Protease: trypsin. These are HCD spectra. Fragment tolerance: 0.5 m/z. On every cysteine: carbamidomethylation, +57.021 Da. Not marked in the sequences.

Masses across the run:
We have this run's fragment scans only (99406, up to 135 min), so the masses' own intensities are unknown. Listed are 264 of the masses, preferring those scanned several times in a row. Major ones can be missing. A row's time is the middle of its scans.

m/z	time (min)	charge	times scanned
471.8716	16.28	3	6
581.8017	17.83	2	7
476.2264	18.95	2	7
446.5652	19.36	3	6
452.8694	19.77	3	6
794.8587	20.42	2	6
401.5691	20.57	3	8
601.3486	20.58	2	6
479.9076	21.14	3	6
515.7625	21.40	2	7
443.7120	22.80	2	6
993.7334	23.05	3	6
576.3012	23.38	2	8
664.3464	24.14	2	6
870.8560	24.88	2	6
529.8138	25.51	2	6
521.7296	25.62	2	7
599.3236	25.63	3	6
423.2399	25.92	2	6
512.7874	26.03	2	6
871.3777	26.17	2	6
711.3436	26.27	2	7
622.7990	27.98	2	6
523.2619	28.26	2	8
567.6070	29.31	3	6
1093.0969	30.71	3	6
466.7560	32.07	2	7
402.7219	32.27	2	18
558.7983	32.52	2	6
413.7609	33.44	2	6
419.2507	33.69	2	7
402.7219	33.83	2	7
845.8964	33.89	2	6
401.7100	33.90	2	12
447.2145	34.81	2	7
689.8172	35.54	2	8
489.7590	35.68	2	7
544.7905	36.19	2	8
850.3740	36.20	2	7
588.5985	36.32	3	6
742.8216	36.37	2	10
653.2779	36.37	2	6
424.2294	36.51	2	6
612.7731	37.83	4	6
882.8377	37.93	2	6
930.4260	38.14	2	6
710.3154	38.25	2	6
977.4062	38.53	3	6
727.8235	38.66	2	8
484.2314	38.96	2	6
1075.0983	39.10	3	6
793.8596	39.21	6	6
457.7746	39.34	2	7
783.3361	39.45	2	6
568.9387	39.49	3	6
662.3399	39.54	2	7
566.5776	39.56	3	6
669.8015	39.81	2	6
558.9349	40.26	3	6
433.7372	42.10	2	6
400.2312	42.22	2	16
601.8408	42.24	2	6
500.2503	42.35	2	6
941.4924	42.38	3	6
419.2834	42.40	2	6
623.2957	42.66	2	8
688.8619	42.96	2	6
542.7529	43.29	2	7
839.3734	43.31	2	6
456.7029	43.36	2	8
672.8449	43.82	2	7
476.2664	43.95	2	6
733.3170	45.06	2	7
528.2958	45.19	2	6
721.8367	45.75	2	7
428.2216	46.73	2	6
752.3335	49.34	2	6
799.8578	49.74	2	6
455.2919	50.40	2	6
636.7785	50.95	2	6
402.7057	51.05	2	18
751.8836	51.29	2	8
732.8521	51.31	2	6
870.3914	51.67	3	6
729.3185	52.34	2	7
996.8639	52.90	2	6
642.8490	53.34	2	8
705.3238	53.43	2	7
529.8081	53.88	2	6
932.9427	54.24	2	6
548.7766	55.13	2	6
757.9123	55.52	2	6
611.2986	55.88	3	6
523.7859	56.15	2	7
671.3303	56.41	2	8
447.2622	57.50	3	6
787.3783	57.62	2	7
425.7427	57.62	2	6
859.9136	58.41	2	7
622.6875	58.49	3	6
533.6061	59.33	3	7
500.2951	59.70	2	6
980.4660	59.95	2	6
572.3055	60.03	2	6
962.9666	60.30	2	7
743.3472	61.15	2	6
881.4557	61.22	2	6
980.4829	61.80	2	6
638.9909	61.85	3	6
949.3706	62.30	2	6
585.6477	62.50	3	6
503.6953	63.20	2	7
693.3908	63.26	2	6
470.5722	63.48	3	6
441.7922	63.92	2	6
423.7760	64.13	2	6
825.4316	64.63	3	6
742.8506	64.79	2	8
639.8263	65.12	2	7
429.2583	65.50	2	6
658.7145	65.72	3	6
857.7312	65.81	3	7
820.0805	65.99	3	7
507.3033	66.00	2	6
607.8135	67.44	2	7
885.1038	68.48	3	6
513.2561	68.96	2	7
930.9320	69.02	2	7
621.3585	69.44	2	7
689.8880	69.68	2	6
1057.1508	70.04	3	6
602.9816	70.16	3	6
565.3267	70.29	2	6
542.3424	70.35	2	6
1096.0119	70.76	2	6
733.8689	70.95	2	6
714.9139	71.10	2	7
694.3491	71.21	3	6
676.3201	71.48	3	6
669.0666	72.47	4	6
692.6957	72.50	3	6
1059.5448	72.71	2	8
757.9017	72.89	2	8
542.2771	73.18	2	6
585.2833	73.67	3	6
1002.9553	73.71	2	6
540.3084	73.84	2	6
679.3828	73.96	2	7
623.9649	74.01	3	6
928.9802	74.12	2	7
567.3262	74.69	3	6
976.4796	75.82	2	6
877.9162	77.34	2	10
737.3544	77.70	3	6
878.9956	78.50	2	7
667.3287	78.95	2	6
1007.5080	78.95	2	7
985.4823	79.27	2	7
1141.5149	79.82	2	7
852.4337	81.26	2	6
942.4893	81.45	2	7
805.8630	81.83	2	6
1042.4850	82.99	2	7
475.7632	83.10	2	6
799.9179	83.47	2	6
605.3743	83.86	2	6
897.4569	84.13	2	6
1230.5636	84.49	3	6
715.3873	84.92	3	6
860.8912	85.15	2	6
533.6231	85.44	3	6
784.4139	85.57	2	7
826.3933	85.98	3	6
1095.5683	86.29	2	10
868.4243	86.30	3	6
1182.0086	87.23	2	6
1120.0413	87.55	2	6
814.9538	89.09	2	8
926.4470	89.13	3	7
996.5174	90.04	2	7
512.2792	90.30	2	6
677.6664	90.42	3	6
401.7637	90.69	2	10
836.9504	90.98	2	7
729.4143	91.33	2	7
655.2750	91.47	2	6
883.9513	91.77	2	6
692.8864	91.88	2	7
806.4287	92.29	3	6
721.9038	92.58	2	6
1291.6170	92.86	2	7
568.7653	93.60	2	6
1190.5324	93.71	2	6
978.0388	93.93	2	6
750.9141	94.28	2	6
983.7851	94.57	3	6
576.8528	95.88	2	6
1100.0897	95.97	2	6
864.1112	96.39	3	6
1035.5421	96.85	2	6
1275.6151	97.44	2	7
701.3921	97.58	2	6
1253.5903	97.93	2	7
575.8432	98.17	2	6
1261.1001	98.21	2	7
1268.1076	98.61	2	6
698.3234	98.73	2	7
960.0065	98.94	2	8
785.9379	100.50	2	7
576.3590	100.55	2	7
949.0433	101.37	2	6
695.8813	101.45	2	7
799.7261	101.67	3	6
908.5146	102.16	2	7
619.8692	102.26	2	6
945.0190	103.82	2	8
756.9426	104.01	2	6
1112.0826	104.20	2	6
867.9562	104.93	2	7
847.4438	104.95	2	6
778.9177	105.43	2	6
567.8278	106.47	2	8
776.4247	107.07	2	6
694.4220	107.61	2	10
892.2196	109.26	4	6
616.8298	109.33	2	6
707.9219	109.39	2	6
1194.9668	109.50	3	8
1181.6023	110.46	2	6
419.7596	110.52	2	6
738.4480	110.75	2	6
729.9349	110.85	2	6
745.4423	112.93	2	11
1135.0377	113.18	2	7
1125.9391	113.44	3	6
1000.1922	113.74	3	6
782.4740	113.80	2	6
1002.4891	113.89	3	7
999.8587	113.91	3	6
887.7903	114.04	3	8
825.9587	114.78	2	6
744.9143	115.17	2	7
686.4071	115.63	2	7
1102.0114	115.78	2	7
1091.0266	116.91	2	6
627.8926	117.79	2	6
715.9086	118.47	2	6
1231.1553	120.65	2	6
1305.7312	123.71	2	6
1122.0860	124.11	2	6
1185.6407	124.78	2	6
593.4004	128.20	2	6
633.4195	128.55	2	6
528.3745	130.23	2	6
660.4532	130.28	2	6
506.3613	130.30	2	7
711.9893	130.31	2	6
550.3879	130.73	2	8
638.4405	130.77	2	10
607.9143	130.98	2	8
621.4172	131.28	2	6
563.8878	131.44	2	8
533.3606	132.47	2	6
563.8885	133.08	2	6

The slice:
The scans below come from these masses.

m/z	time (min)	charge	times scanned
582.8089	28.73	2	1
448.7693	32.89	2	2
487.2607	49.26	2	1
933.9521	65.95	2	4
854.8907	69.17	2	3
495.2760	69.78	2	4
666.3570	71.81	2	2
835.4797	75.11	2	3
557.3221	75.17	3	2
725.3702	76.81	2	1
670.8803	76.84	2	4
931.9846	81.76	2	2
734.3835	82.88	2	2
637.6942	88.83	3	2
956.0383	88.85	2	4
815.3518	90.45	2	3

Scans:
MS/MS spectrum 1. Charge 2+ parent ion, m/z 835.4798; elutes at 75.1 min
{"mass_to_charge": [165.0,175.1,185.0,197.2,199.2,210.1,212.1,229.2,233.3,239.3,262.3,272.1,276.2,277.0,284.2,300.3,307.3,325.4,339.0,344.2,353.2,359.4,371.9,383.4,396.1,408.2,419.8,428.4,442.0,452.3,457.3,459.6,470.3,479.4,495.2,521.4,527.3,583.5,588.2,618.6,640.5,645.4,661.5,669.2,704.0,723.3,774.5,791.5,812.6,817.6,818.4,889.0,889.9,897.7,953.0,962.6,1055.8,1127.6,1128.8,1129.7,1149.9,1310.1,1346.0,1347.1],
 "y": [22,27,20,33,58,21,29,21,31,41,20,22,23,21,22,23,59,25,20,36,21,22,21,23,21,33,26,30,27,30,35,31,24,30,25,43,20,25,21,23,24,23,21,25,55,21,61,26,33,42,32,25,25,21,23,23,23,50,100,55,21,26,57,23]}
Fragment annotation:
- 276.2: y(2)+ +EK
- 661.5: y(7)+
- 774.5: y(8)+ +L
- 1346.0: y(13)+
- 723.3: y(14)++ +V
- 325.4: b(3)+ +KPV
- 521.4: b(5)+ +PV
- 307.3: b(3)-H2O+
- 640.5: a(6)+
- 1149.9: y(11)+ or b(11)-H2O+
- 1347.1: y(13)+ isotope
Proposed peptides:
1. KPVPVFIDLGTGAVEK (confidence 90%)

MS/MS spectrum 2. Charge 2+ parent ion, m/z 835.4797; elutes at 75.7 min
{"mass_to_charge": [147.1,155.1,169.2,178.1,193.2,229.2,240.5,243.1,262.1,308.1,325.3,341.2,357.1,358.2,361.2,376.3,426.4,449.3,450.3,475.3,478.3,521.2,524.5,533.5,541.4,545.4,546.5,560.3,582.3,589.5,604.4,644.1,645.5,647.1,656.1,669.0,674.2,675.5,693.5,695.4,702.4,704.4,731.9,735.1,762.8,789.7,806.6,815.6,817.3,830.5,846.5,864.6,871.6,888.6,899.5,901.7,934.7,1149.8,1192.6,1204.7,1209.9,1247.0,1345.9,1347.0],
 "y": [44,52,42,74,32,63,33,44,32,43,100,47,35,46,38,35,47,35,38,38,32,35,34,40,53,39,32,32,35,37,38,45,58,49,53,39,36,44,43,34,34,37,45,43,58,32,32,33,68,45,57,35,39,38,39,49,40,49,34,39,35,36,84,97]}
Fragment annotation:
- 147.1: y(1)+ +K
- 604.4: y(6)+
- 1149.8: y(11)+
- 1345.9: y(13)+ +PV
- 325.3: b(3)+ +KPV
Proposed peptides:
1. KPVPVFIDLGTGAVEK (confidence 80%)

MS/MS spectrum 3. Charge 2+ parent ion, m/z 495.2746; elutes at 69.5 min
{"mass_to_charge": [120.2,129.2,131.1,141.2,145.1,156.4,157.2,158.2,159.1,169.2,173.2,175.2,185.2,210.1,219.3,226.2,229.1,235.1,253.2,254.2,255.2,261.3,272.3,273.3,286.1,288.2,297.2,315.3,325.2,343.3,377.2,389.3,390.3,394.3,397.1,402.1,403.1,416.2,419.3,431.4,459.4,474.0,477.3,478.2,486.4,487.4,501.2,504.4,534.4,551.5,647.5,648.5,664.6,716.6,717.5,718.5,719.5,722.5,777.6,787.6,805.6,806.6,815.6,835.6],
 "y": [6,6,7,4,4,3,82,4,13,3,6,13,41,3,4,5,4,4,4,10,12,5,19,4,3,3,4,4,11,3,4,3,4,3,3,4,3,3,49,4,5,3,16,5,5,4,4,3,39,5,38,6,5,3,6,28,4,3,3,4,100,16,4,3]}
Fragment annotation:
- 175.2: y(1)+ +R
- 419.3: y(3)+ +FP
- 534.4: y(4)+ +D
- 647.5: y(5)+ +L
- 805.6: y(7)+ +SA
- 185.2: b(2)+ +AL
- 343.3: b(4)+ +SA
- 815.6: b(8)+
- 325.2: b(4)-H2O+
- 157.2: a(2)+ or y(1)-H2O+
- 254.2: b(3)-H2O+ or y(2)-H2O+
- 255.2: y(2)-NH3+ or b(3)-NH3+
- 272.3: y(2)+ or b(3)+
- 718.5: y(6)+ or b(7)+
- 120.2: Imm-F
- 648.5: y(5)+ isotope
- 806.6: y(7)+ isotope
Proposed peptides:
1. ALSALDFPR (confidence 99%)

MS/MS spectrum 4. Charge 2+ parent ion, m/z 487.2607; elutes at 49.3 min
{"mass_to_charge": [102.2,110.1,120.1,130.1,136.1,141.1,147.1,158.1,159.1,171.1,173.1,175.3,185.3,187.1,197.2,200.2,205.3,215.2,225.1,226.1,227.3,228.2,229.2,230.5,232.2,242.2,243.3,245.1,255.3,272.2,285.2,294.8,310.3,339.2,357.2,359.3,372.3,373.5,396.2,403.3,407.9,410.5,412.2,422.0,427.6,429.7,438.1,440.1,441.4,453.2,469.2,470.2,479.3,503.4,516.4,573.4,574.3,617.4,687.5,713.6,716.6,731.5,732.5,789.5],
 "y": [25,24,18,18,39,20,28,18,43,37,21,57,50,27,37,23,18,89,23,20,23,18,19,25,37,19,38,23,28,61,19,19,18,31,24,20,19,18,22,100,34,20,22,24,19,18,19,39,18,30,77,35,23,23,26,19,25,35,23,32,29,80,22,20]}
Fragment annotation:
- 175.3: y(1)+ +R
- 272.2: y(2)+ +P
- 403.3: y(3)+ +M
- 516.4: y(4)+ +I
- 617.4: y(5)+ +T
- 731.5: y(6)+ +N
- 243.3: b(2)+ +EL
- 357.2: b(3)+ +N
- 339.2: b(3)-H2O+
- 102.2: a(1)+
- 215.2: a(2)+
- 732.5: y(6)+ isotope
Proposed peptides:
1. ELNTIMPR (confidence 99%)

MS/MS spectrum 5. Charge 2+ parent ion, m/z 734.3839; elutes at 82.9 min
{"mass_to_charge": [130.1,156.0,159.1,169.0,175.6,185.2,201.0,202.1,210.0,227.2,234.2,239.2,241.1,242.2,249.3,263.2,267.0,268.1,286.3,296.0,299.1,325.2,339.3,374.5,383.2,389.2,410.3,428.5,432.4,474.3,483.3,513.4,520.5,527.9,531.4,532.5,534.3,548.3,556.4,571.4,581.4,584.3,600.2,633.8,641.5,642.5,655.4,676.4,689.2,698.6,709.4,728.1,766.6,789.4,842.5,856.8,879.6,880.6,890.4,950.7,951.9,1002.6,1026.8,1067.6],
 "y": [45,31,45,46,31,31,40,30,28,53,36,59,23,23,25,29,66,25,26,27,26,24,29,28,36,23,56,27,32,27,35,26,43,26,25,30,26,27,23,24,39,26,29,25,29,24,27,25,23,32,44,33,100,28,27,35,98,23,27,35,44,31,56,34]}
Fragment annotation:
- 581.4: y(5)+
- 709.4: y(6)+ +Q
- 766.6: y(7)+ +G
- 879.6: y(8)+ +L
- 1026.8: y(9)+ +F
- 571.4: b(5)-H2O+
- 286.3: a(3)+
- 880.6: y(8)+ isotope
Proposed peptides:
1. EALQFLGQGTTFR (confidence 90%)

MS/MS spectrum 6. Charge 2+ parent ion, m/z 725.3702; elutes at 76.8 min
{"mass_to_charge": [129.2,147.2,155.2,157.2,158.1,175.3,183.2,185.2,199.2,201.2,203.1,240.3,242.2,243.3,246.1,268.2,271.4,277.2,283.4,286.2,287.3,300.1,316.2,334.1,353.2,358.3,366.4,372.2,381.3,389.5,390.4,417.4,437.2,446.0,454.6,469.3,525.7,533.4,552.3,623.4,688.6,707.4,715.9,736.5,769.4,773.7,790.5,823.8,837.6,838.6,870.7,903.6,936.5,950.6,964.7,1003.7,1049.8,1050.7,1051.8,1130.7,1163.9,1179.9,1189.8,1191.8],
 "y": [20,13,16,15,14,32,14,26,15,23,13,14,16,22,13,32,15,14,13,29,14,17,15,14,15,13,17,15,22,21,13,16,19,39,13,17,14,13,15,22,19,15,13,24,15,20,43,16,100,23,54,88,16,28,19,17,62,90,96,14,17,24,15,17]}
Fragment annotation:
- 175.3: y(1)+ +R
- 437.2: y(3)+ +FD
- 552.3: y(4)+ +D
- 623.4: y(5)+ +A
- 736.5: y(6)+ +L
- 837.6: y(7)+ +T
- 950.6: y(8)+ +L
- 1051.8: y(9)+ +T
- 1179.9: y(10)+ +Q
- 157.2: b(2)+ +VG
- 271.4: b(3)+ +N
- 381.3: b(4)-H2O+
- 129.2: a(2)+
- 243.3: a(3)+
- 838.6: y(7)+ isotope
Proposed peptides:
1. VGNQTLTLADFDR (confidence 99%)

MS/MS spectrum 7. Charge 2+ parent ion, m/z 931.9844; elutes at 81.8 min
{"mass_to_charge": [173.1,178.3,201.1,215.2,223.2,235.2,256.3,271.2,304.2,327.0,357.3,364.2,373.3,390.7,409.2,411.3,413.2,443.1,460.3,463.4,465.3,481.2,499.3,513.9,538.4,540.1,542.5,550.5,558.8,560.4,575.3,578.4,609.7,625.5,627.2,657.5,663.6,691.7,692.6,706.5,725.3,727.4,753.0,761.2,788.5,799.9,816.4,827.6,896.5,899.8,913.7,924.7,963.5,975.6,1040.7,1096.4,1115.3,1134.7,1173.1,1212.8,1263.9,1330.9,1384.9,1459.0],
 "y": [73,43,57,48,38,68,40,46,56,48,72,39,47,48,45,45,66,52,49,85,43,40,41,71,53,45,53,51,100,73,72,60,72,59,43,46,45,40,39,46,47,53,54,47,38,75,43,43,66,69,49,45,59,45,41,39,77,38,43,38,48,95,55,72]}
Fragment annotation:
- 304.2: y(2)+ +ER
- 913.7: y(8)+
- 1330.9: y(13)+
- 1459.0: y(15)+ +GA
- 235.2: b(2)+ +AY
- 1134.7: b(13)+
Proposed peptides:
1. AYVAGASEGGSIAQLALER (confidence 90%)

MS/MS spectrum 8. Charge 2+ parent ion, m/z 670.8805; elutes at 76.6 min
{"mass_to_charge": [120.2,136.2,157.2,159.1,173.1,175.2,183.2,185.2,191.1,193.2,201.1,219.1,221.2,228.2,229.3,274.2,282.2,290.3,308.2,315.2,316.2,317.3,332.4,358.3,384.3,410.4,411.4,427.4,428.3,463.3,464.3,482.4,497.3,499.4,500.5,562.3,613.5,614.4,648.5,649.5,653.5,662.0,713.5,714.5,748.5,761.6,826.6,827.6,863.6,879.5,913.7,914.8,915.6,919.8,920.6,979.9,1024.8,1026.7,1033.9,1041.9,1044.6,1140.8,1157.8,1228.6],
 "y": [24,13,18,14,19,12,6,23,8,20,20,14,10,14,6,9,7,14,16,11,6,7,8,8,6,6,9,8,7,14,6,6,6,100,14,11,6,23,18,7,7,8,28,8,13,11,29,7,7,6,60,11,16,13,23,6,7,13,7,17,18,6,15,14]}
Fragment annotation:
- 175.2: y(1)+ +R
- 274.2: y(2)+ +V
- 499.4: y(4)+ +PQ
- 614.4: y(5)+ +D
- 713.5: y(6)+ +V
- 826.6: y(7)+ +L
- 913.7: y(8)+ +S
- 1041.9: y(9)+ +Q
- 1140.8: y(10)+ +V
- 201.1: b(2)+ +LS
- 157.2: y(1)-H2O+
- 384.3: y(3)-H2O+
- 482.4: y(4)-NH3+
- 1024.8: y(9)-NH3+
- 183.2: b(2)-H2O+
- 282.2: b(3)-H2O+
- 410.4: b(4)-H2O+
- 411.4: b(4)-NH3+
- 497.3: b(5)-H2O+
- 173.1: a(2)+
- 662.0: precursor-H2O++
- 500.5: y(4)+ isotope
- 714.5: y(6)+ isotope
- 827.6: y(7)+ isotope
- 914.8: y(8)+ isotope
Proposed peptides:
1. LSVQSLVDPQVR (confidence 99%)

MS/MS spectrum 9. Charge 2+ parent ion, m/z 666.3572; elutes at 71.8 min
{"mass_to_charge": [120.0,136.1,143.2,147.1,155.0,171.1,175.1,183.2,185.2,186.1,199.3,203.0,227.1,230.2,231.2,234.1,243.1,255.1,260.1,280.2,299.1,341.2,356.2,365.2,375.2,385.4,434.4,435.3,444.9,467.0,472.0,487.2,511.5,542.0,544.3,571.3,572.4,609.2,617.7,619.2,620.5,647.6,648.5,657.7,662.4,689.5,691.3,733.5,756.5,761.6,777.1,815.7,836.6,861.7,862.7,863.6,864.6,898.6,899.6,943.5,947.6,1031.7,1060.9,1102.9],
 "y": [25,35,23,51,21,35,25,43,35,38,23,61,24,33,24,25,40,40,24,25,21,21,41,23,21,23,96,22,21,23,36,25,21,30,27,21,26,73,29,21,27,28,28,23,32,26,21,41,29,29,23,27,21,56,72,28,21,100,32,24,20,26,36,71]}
Fragment annotation:
- 434.4: y(4)+
- 662.4: y(6)+ +LD
- 761.6: y(7)+ +V
- 947.6: y(8)+ +W
- 1060.9: y(9)+ +L
- 609.2: y(10)++ +R
- 385.4: b(3)+ +DRL
- 571.3: b(4)+ +W
- 898.6: b(7)+ +VLD
- 255.1: b(2)-NH3+
- 657.7: precursor-H2O++
- 435.3: y(4)+ isotope
- 899.6: b(7)+ isotope
Proposed peptides:
1. DRLWVLDTGTR (confidence 90%)

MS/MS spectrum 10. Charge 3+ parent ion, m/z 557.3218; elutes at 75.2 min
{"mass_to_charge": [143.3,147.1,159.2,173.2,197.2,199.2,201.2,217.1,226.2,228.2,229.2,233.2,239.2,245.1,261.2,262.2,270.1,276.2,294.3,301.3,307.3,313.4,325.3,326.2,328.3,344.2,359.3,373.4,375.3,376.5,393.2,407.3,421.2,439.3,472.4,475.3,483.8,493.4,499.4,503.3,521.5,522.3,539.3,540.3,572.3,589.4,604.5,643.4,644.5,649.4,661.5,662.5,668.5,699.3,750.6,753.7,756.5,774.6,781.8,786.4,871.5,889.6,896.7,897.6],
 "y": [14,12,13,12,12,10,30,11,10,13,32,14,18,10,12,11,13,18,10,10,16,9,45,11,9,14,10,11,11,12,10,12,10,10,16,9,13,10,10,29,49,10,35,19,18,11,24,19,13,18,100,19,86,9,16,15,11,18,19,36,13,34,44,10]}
The same neutral mass as scan 1, in a different charge state and at about the same time. Recurring here: that scan's b(3)+, b(5)+, y(2)+, y(7)+ and y(8)+.
Fragment annotation:
- 147.1: y(1)+ +K
- 276.2: y(2)+ +E
- 375.3: y(3)+ +V
- 503.3: y(5)+ +GA
- 604.5: y(6)+ +T
- 661.5: y(7)+ +G
- 774.6: y(8)+ +L
- 889.6: y(9)+ +D
- 226.2: b(2)+ +KP
- 325.3: b(3)+ +V
- 521.5: b(5)+ +PV
- 668.5: b(6)+ +F
- 781.8: b(7)+ +I
- 896.7: b(8)+ +D
- 643.4: y(7)-H2O+
- 307.3: b(3)-H2O+
- 753.7: b(15)-H2O++ or a(7)+
- 522.3: b(5)+ isotope
- 662.5: y(7)+ isotope
- 897.6: b(8)+ isotope
Proposed peptides:
1. KPVPVFIDLGTGAVEK (confidence 99%)

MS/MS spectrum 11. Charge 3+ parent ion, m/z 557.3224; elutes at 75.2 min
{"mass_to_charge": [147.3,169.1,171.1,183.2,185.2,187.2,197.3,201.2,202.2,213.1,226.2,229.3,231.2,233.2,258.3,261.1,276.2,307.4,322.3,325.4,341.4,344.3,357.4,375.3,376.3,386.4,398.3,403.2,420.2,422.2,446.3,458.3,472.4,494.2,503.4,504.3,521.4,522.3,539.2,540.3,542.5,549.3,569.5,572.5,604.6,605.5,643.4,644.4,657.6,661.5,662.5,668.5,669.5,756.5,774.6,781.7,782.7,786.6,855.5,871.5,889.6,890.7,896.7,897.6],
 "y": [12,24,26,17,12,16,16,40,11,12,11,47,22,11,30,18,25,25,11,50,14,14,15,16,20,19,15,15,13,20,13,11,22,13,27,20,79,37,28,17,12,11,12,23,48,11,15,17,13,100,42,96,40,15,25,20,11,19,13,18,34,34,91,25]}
The same neutral mass as scan 1, in a different charge state and at about the same time. Shared peaks include scan 1's b(3)+, b(5)+, y(2)+, y(7)+ and y(8)+.
Fragment annotation:
- 147.3: y(1)+ +K
- 276.2: y(2)+ +E
- 375.3: y(3)+ +V
- 446.3: y(4)+ +A
- 503.4: y(5)+ +G
- 604.6: y(6)+ +T
- 661.5: y(7)+ +G
- 774.6: y(8)+ +L
- 889.6: y(9)+ +D
- 226.2: b(2)+ +KP
- 325.4: b(3)+ +V
- 422.2: b(4)+ +P
- 521.4: b(5)+ +V
- 668.5: b(6)+ +F
- 781.7: b(7)+ +I
- 896.7: b(8)+ +D
- 357.4: y(3)-H2O+
- 644.4: y(7)-NH3+
- 307.4: b(3)-H2O+
- 522.3: b(5)+ isotope
- 605.5: y(6)+ isotope
- 662.5: y(7)+ isotope
- 669.5: b(6)+ isotope
- 782.7: b(7)+ isotope
- 897.6: b(8)+ isotope
Proposed peptides:
1. KPVPVFIDLGTGAVEK (confidence 99%)

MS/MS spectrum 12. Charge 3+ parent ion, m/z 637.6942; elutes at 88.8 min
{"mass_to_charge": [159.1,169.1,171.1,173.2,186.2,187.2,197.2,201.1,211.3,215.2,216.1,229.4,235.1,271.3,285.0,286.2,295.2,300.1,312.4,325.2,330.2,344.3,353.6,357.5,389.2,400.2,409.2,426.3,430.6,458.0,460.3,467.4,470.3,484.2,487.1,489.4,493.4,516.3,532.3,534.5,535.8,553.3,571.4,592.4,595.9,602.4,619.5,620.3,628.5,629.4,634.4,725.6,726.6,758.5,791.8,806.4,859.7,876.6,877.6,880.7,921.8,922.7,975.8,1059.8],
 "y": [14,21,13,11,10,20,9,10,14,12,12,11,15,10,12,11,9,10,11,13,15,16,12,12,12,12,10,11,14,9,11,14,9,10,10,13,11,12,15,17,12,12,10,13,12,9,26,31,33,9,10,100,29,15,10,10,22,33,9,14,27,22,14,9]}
Fragment annotation:
- 484.2: y(4)+
- 571.4: y(5)+ +S
- 628.5: y(6)+ +G
- 725.6: y(7)+ +P
- 921.8: y(9)+ +PV
- 235.1: b(2)+ +YA
- 271.3: y(2)-NH3+
- 758.5: b(7)-H2O+
- 629.4: y(6)+ isotope
- 726.6: y(7)+ isotope
Proposed peptides:
1. YAAQQTLTLPVPGSPVLR (confidence 90%)

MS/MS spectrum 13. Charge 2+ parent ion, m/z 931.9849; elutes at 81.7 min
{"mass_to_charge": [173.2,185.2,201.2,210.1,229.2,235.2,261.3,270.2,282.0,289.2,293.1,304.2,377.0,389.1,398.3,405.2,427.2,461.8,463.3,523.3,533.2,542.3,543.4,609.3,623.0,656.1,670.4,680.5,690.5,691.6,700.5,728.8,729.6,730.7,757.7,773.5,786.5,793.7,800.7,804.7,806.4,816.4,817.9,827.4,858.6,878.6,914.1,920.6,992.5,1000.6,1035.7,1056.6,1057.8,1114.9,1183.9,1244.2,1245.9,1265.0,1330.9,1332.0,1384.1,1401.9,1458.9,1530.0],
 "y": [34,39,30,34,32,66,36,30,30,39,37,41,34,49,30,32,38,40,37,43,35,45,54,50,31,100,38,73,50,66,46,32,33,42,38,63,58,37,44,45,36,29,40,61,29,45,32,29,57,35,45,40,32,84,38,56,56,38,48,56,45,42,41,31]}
The same precursor as scan 7 and at about the same time. Shared peaks include that scan's b(2)+, y(2)+, y(13)+ and y(15)+.
Fragment annotation:
- 304.2: y(2)+ +ER
- 729.6: y(6)+
- 800.7: y(7)+ +A
- 1000.6: y(9)+ +SI
- 1057.8: y(10)+ +G
- 1114.9: y(11)+ +G
- 1330.9: y(13)+ +SE
- 1401.9: y(14)+ +A
- 1458.9: y(15)+ +G
- 1530.0: y(16)+ +A
- 235.2: b(2)+ +AY
- 405.2: b(4)+ +VA
Proposed peptides:
1. AYVAGASEGGSIAQLALER (confidence 99%)

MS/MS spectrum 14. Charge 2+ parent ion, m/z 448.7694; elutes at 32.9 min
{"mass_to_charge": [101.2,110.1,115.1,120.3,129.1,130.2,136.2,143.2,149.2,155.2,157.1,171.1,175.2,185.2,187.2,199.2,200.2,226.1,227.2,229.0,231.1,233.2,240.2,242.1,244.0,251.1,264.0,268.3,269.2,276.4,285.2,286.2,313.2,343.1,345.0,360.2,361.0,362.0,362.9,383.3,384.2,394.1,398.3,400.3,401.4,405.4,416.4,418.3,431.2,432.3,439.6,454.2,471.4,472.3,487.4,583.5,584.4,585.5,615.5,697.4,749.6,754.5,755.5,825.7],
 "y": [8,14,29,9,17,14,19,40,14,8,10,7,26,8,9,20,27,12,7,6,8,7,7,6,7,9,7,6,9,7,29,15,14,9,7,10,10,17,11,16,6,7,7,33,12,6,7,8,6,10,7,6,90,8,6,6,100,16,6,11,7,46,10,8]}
Fragment annotation:
- 175.2: y(1)+ +R
- 400.3: y(3)+ +PQ
- 471.4: y(4)+ +A
- 584.4: y(5)+ +I
- 697.4: y(6)+ +L
- 754.5: y(7)+ +G
- 143.2: b(2)+ +AA
- 200.2: b(3)+ +G
- 313.2: b(4)+ +L
- 157.1: y(1)-H2O+
- 285.2: y(2)-H2O+
- 383.3: y(3)-NH3+
- 115.1: a(2)+
- 398.3: a(5)+
- 401.4: y(3)+ isotope
- 472.3: y(4)+ isotope
- 585.5: y(5)+ isotope
- 755.5: y(7)+ isotope
Proposed peptides:
1. AAGLIAPQR (confidence 99%)

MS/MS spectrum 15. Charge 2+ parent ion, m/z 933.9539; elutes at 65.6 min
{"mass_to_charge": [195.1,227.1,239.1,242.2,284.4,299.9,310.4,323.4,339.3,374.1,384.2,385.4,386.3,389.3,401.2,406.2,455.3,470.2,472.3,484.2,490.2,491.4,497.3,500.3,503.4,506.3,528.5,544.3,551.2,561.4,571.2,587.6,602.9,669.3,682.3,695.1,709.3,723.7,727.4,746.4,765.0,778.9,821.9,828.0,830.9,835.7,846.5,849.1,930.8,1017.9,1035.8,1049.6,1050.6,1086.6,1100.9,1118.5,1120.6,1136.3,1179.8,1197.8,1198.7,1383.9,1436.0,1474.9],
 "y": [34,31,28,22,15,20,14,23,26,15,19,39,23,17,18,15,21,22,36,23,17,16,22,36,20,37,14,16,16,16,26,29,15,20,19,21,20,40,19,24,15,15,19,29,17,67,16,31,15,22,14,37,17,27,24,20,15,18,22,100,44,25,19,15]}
Fragment annotation:
- 385.4: y(3)+ +PLR
- 1100.9: y(9)+
- 551.2: y(9)++
- 1197.8: y(10)+ +P
- 1383.9: y(12)+ +GE
- 849.1: y(15)++ +PTD
- 484.2: b(5)+
- 1179.8: y(10)-H2O+
- 1198.7: y(10)+ isotope
Proposed peptides:
1. VAPTDGEPGSEQQWPLR (confidence 55%)

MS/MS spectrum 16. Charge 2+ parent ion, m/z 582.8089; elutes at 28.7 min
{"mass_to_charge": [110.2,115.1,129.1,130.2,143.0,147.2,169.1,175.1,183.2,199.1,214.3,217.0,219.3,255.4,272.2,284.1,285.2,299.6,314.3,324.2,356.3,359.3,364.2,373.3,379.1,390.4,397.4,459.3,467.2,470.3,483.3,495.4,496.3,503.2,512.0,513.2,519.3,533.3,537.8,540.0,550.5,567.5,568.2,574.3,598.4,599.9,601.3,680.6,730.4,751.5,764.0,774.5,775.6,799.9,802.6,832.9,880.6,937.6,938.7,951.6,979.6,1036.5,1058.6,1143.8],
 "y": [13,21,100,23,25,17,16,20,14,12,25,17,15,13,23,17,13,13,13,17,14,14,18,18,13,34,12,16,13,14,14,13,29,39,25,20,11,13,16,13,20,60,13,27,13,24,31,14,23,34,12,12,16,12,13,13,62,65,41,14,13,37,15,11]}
Fragment annotation:
- 175.1: y(1)+ +R
- 272.2: y(2)+ +P
- 359.3: y(3)+ +S
- 496.3: y(4)+ +H
- 567.5: y(5)+ +A
- 680.6: y(6)+ +L
- 751.5: y(7)+ +A
- 880.6: y(8)+ +E
- 951.6: y(9)+ +A
- 512.0: y(10)++ +A
- 143.0: b(2)+ +AA
- 214.3: b(3)+ +A
- 598.4: b(7)+
- 115.1: a(2)+
- 110.2: Imm-H
Proposed peptides:
1. AAAAEALAHSPR (confidence 99%)

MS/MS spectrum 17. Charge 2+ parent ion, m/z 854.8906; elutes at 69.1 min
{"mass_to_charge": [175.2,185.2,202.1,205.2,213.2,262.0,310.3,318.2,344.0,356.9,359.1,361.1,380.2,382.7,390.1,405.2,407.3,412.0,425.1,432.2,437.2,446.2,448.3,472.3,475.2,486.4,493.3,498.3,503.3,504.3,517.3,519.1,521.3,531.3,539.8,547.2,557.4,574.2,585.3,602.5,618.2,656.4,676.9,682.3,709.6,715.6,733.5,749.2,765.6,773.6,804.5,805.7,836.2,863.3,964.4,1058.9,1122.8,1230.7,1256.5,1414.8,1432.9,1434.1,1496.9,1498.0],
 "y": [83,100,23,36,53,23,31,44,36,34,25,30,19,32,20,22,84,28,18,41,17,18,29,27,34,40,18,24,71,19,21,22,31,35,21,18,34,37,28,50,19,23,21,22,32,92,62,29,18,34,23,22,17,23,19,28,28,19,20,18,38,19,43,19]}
Fragment annotation: nothing assigned
Proposed peptides: no peptide assigned

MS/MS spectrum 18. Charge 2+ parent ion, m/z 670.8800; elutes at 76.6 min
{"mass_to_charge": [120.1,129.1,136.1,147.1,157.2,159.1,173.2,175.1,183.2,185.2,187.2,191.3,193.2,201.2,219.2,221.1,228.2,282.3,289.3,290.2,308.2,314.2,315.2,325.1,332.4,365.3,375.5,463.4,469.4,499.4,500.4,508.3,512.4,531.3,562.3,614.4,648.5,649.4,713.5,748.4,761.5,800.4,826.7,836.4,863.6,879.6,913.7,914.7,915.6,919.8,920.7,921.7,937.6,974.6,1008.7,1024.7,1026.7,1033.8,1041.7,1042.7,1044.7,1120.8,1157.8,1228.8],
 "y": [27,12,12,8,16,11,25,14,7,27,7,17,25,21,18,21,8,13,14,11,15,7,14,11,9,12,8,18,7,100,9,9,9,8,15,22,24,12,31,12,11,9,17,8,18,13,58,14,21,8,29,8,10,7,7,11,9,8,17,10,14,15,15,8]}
Same precursor as scan 8 and at about the same time. Shared peaks include scan 8's b(2)+, y(1)+, y(4)+, y(5)+, y(6)+, y(7)+, y(8)+ and y(9)+.
Fragment annotation:
- 175.1: y(1)+ +R
- 499.4: y(4)+ +PQV
- 614.4: y(5)+ +D
- 713.5: y(6)+ +V
- 826.7: y(7)+ +L
- 913.7: y(8)+ +S
- 1041.7: y(9)+ +Q
- 201.2: b(2)+ +LS
- 157.2: y(1)-H2O+
- 183.2: b(2)-H2O+
- 282.3: b(3)-H2O+
- 173.2: a(2)+
- 500.4: y(4)+ isotope
- 914.7: y(8)+ isotope
- 1042.7: y(9)+ isotope
Proposed peptides:
1. LSVQSLVDPQVR (confidence 99%)

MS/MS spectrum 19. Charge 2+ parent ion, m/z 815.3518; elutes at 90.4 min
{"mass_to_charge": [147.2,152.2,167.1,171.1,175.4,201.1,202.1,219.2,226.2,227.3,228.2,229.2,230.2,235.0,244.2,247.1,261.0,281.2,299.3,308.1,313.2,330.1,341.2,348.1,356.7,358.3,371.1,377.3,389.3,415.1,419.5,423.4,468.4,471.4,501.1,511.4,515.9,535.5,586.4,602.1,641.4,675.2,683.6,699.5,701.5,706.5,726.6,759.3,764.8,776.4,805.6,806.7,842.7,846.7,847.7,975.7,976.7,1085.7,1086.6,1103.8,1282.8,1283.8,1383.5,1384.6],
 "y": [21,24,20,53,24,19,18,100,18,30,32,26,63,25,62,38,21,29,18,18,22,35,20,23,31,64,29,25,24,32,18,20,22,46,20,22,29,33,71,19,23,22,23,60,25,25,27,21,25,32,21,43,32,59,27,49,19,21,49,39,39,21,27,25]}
Fragment annotation: nothing assigned
Proposed peptides: no reliable match

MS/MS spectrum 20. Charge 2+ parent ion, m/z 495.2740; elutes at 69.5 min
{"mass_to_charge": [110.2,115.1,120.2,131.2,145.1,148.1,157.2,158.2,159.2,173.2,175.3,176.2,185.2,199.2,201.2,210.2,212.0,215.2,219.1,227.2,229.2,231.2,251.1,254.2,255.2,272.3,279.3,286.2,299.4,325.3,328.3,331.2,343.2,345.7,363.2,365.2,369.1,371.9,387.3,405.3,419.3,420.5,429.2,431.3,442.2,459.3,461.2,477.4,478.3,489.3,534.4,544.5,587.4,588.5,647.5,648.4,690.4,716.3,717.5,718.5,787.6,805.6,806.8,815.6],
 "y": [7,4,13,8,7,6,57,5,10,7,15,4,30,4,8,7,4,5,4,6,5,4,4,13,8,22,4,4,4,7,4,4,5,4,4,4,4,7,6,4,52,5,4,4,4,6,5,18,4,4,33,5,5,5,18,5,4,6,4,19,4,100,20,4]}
Same precursor as scan 3 and at about the same time. Recurring here: scan 3's b(2)+, b(4)+, b(8)+, y(1)+, y(3)+, y(4)+, y(5)+ and y(7)+.
Fragment annotation:
- 175.3: y(1)+ +R
- 419.3: y(3)+ +FP
- 534.4: y(4)+ +D
- 647.5: y(5)+ +L
- 805.6: y(7)+ +SA
- 185.2: b(2)+ +AL
- 343.2: b(4)+ +SA
- 815.6: b(8)+
- 325.3: b(4)-H2O+
- 157.2: a(2)+
- 254.2: b(3)-H2O+ or y(2)-H2O+
- 272.3: y(2)+ or b(3)+
- 718.5: y(6)+ or b(7)+
- 120.2: Imm-F
- 648.4: y(5)+ isotope
- 806.8: y(7)+ isotope
Proposed peptides:
1. ALSALDFPR (confidence 99%)

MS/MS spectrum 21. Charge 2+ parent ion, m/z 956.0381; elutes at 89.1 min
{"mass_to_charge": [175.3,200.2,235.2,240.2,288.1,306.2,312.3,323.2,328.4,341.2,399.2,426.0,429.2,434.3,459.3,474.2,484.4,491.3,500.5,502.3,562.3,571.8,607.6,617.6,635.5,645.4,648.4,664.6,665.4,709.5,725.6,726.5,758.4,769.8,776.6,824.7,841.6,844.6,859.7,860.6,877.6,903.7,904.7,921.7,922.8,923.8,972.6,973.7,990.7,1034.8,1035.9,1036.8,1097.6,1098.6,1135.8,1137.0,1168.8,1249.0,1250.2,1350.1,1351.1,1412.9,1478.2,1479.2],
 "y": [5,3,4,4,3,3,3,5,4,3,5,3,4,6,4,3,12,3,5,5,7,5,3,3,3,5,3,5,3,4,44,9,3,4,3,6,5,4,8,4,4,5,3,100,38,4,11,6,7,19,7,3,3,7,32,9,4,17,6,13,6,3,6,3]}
Same neutral mass as scan 12, in a different charge state and at about the same time. Recurring here: scan 12's b(2)+, y(4)+, y(7)+ and y(9)+.
Fragment annotation:
- 175.3: y(1)+ +R
- 484.4: y(4)+ +PVL
- 725.6: y(7)+ +PGS
- 824.7: y(8)+ +V
- 921.7: y(9)+ +P
- 1034.8: y(10)+ +L
- 1135.8: y(11)+ +T
- 1249.0: y(12)+ +L
- 1350.1: y(13)+ +T
- 1478.2: y(14)+ +Q
- 235.2: b(2)+ +YA
- 306.2: b(3)+ +A
- 434.3: b(4)+ +Q
- 562.3: b(5)+ +Q
- 776.6: b(7)+ +TL
- 877.6: b(8)+ +T
- 990.7: b(9)+ +L
- 903.7: y(9)-H2O+
- 645.4: b(6)-H2O+
- 758.4: b(7)-H2O+
- 859.7: b(8)-H2O+
- 972.6: b(9)-H2O+
- 1168.8: b(11)-H2O+
- 635.5: a(6)+
- 726.5: y(7)+ isotope
- 922.8: y(9)+ isotope
- 1035.9: y(10)+ isotope
- 1351.1: y(13)+ isotope
- 1479.2: y(14)+ isotope
Proposed peptides:
1. YAAQQTLTLPVPGSPVLR (confidence 99%)

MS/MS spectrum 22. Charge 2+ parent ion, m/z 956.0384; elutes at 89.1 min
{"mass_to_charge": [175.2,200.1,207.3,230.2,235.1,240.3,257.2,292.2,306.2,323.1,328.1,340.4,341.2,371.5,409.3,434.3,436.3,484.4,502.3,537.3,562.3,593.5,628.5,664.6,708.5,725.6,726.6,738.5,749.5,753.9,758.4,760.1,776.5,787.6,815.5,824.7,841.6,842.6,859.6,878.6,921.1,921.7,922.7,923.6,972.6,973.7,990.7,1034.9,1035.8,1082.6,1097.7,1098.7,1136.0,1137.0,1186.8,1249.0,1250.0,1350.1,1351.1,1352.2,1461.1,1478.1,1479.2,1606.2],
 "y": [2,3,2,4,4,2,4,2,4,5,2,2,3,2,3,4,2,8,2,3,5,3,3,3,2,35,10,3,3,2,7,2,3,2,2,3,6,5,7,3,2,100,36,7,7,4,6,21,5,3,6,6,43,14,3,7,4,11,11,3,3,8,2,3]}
The same precursor as scan 21 and at about the same time. Shared peaks include scan 21's y(7)+, y(8)+, y(9)+, y(10)+, y(11)+, y(12)+, y(13)+ and y(14)+.
Fragment annotation:
- 175.2: y(1)+ +R
- 484.4: y(4)+ +PVL
- 628.5: y(6)+ +GS
- 725.6: y(7)+ +P
- 824.7: y(8)+ +V
- 921.7: y(9)+ +P
- 1034.9: y(10)+ +L
- 1136.0: y(11)+ +T
- 1249.0: y(12)+ +L
- 1350.1: y(13)+ +T
- 1478.1: y(14)+ +Q
- 235.1: b(2)+ +YA
- 306.2: b(3)+ +A
- 434.3: b(4)+ +Q
- 562.3: b(5)+ +Q
- 776.5: b(7)+ +TL
- 990.7: b(9)+ +TL
- 1186.8: b(11)+ +PV
- 708.5: y(7)-NH3+
- 1461.1: y(14)-NH3+
- 758.4: b(7)-H2O+
- 859.6: b(8)-H2O+
- 972.6: b(9)-H2O+
- 207.3: a(2)+
- 726.6: y(7)+ isotope
- 922.7: y(9)+ isotope
- 1035.8: y(10)+ isotope
- 1137.0: y(11)+ isotope
- 1250.0: y(12)+ isotope
- 1351.1: y(13)+ isotope
- 1479.2: y(14)+ isotope
Proposed peptides:
1. YAAQQTLTLPVPGSPVLR (confidence 99%)

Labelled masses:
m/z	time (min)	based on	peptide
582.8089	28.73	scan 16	AAAAEALAHSPR
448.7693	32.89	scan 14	AAGLIAPQR
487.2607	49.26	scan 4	ELNTIMPR
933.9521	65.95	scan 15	VAPTDGEPGSEQQWPLR (uncertain)
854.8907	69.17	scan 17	no label
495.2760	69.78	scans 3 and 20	ALSALDFPR
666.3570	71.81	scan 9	DRLWVLDTGTR
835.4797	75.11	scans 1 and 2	KPVPVFIDLGTGAVEK
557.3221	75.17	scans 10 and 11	KPVPVFIDLGTGAVEK
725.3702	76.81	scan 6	VGNQTLTLADFDR
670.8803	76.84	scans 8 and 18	LSVQSLVDPQVR
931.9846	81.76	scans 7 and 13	AYVAGASEGGSIAQLALER
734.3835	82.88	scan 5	EALQFLGQGTTFR
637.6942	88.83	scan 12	YAAQQTLTLPVPGSPVLR
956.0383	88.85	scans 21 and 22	YAAQQTLTLPVPGSPVLR
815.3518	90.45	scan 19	no label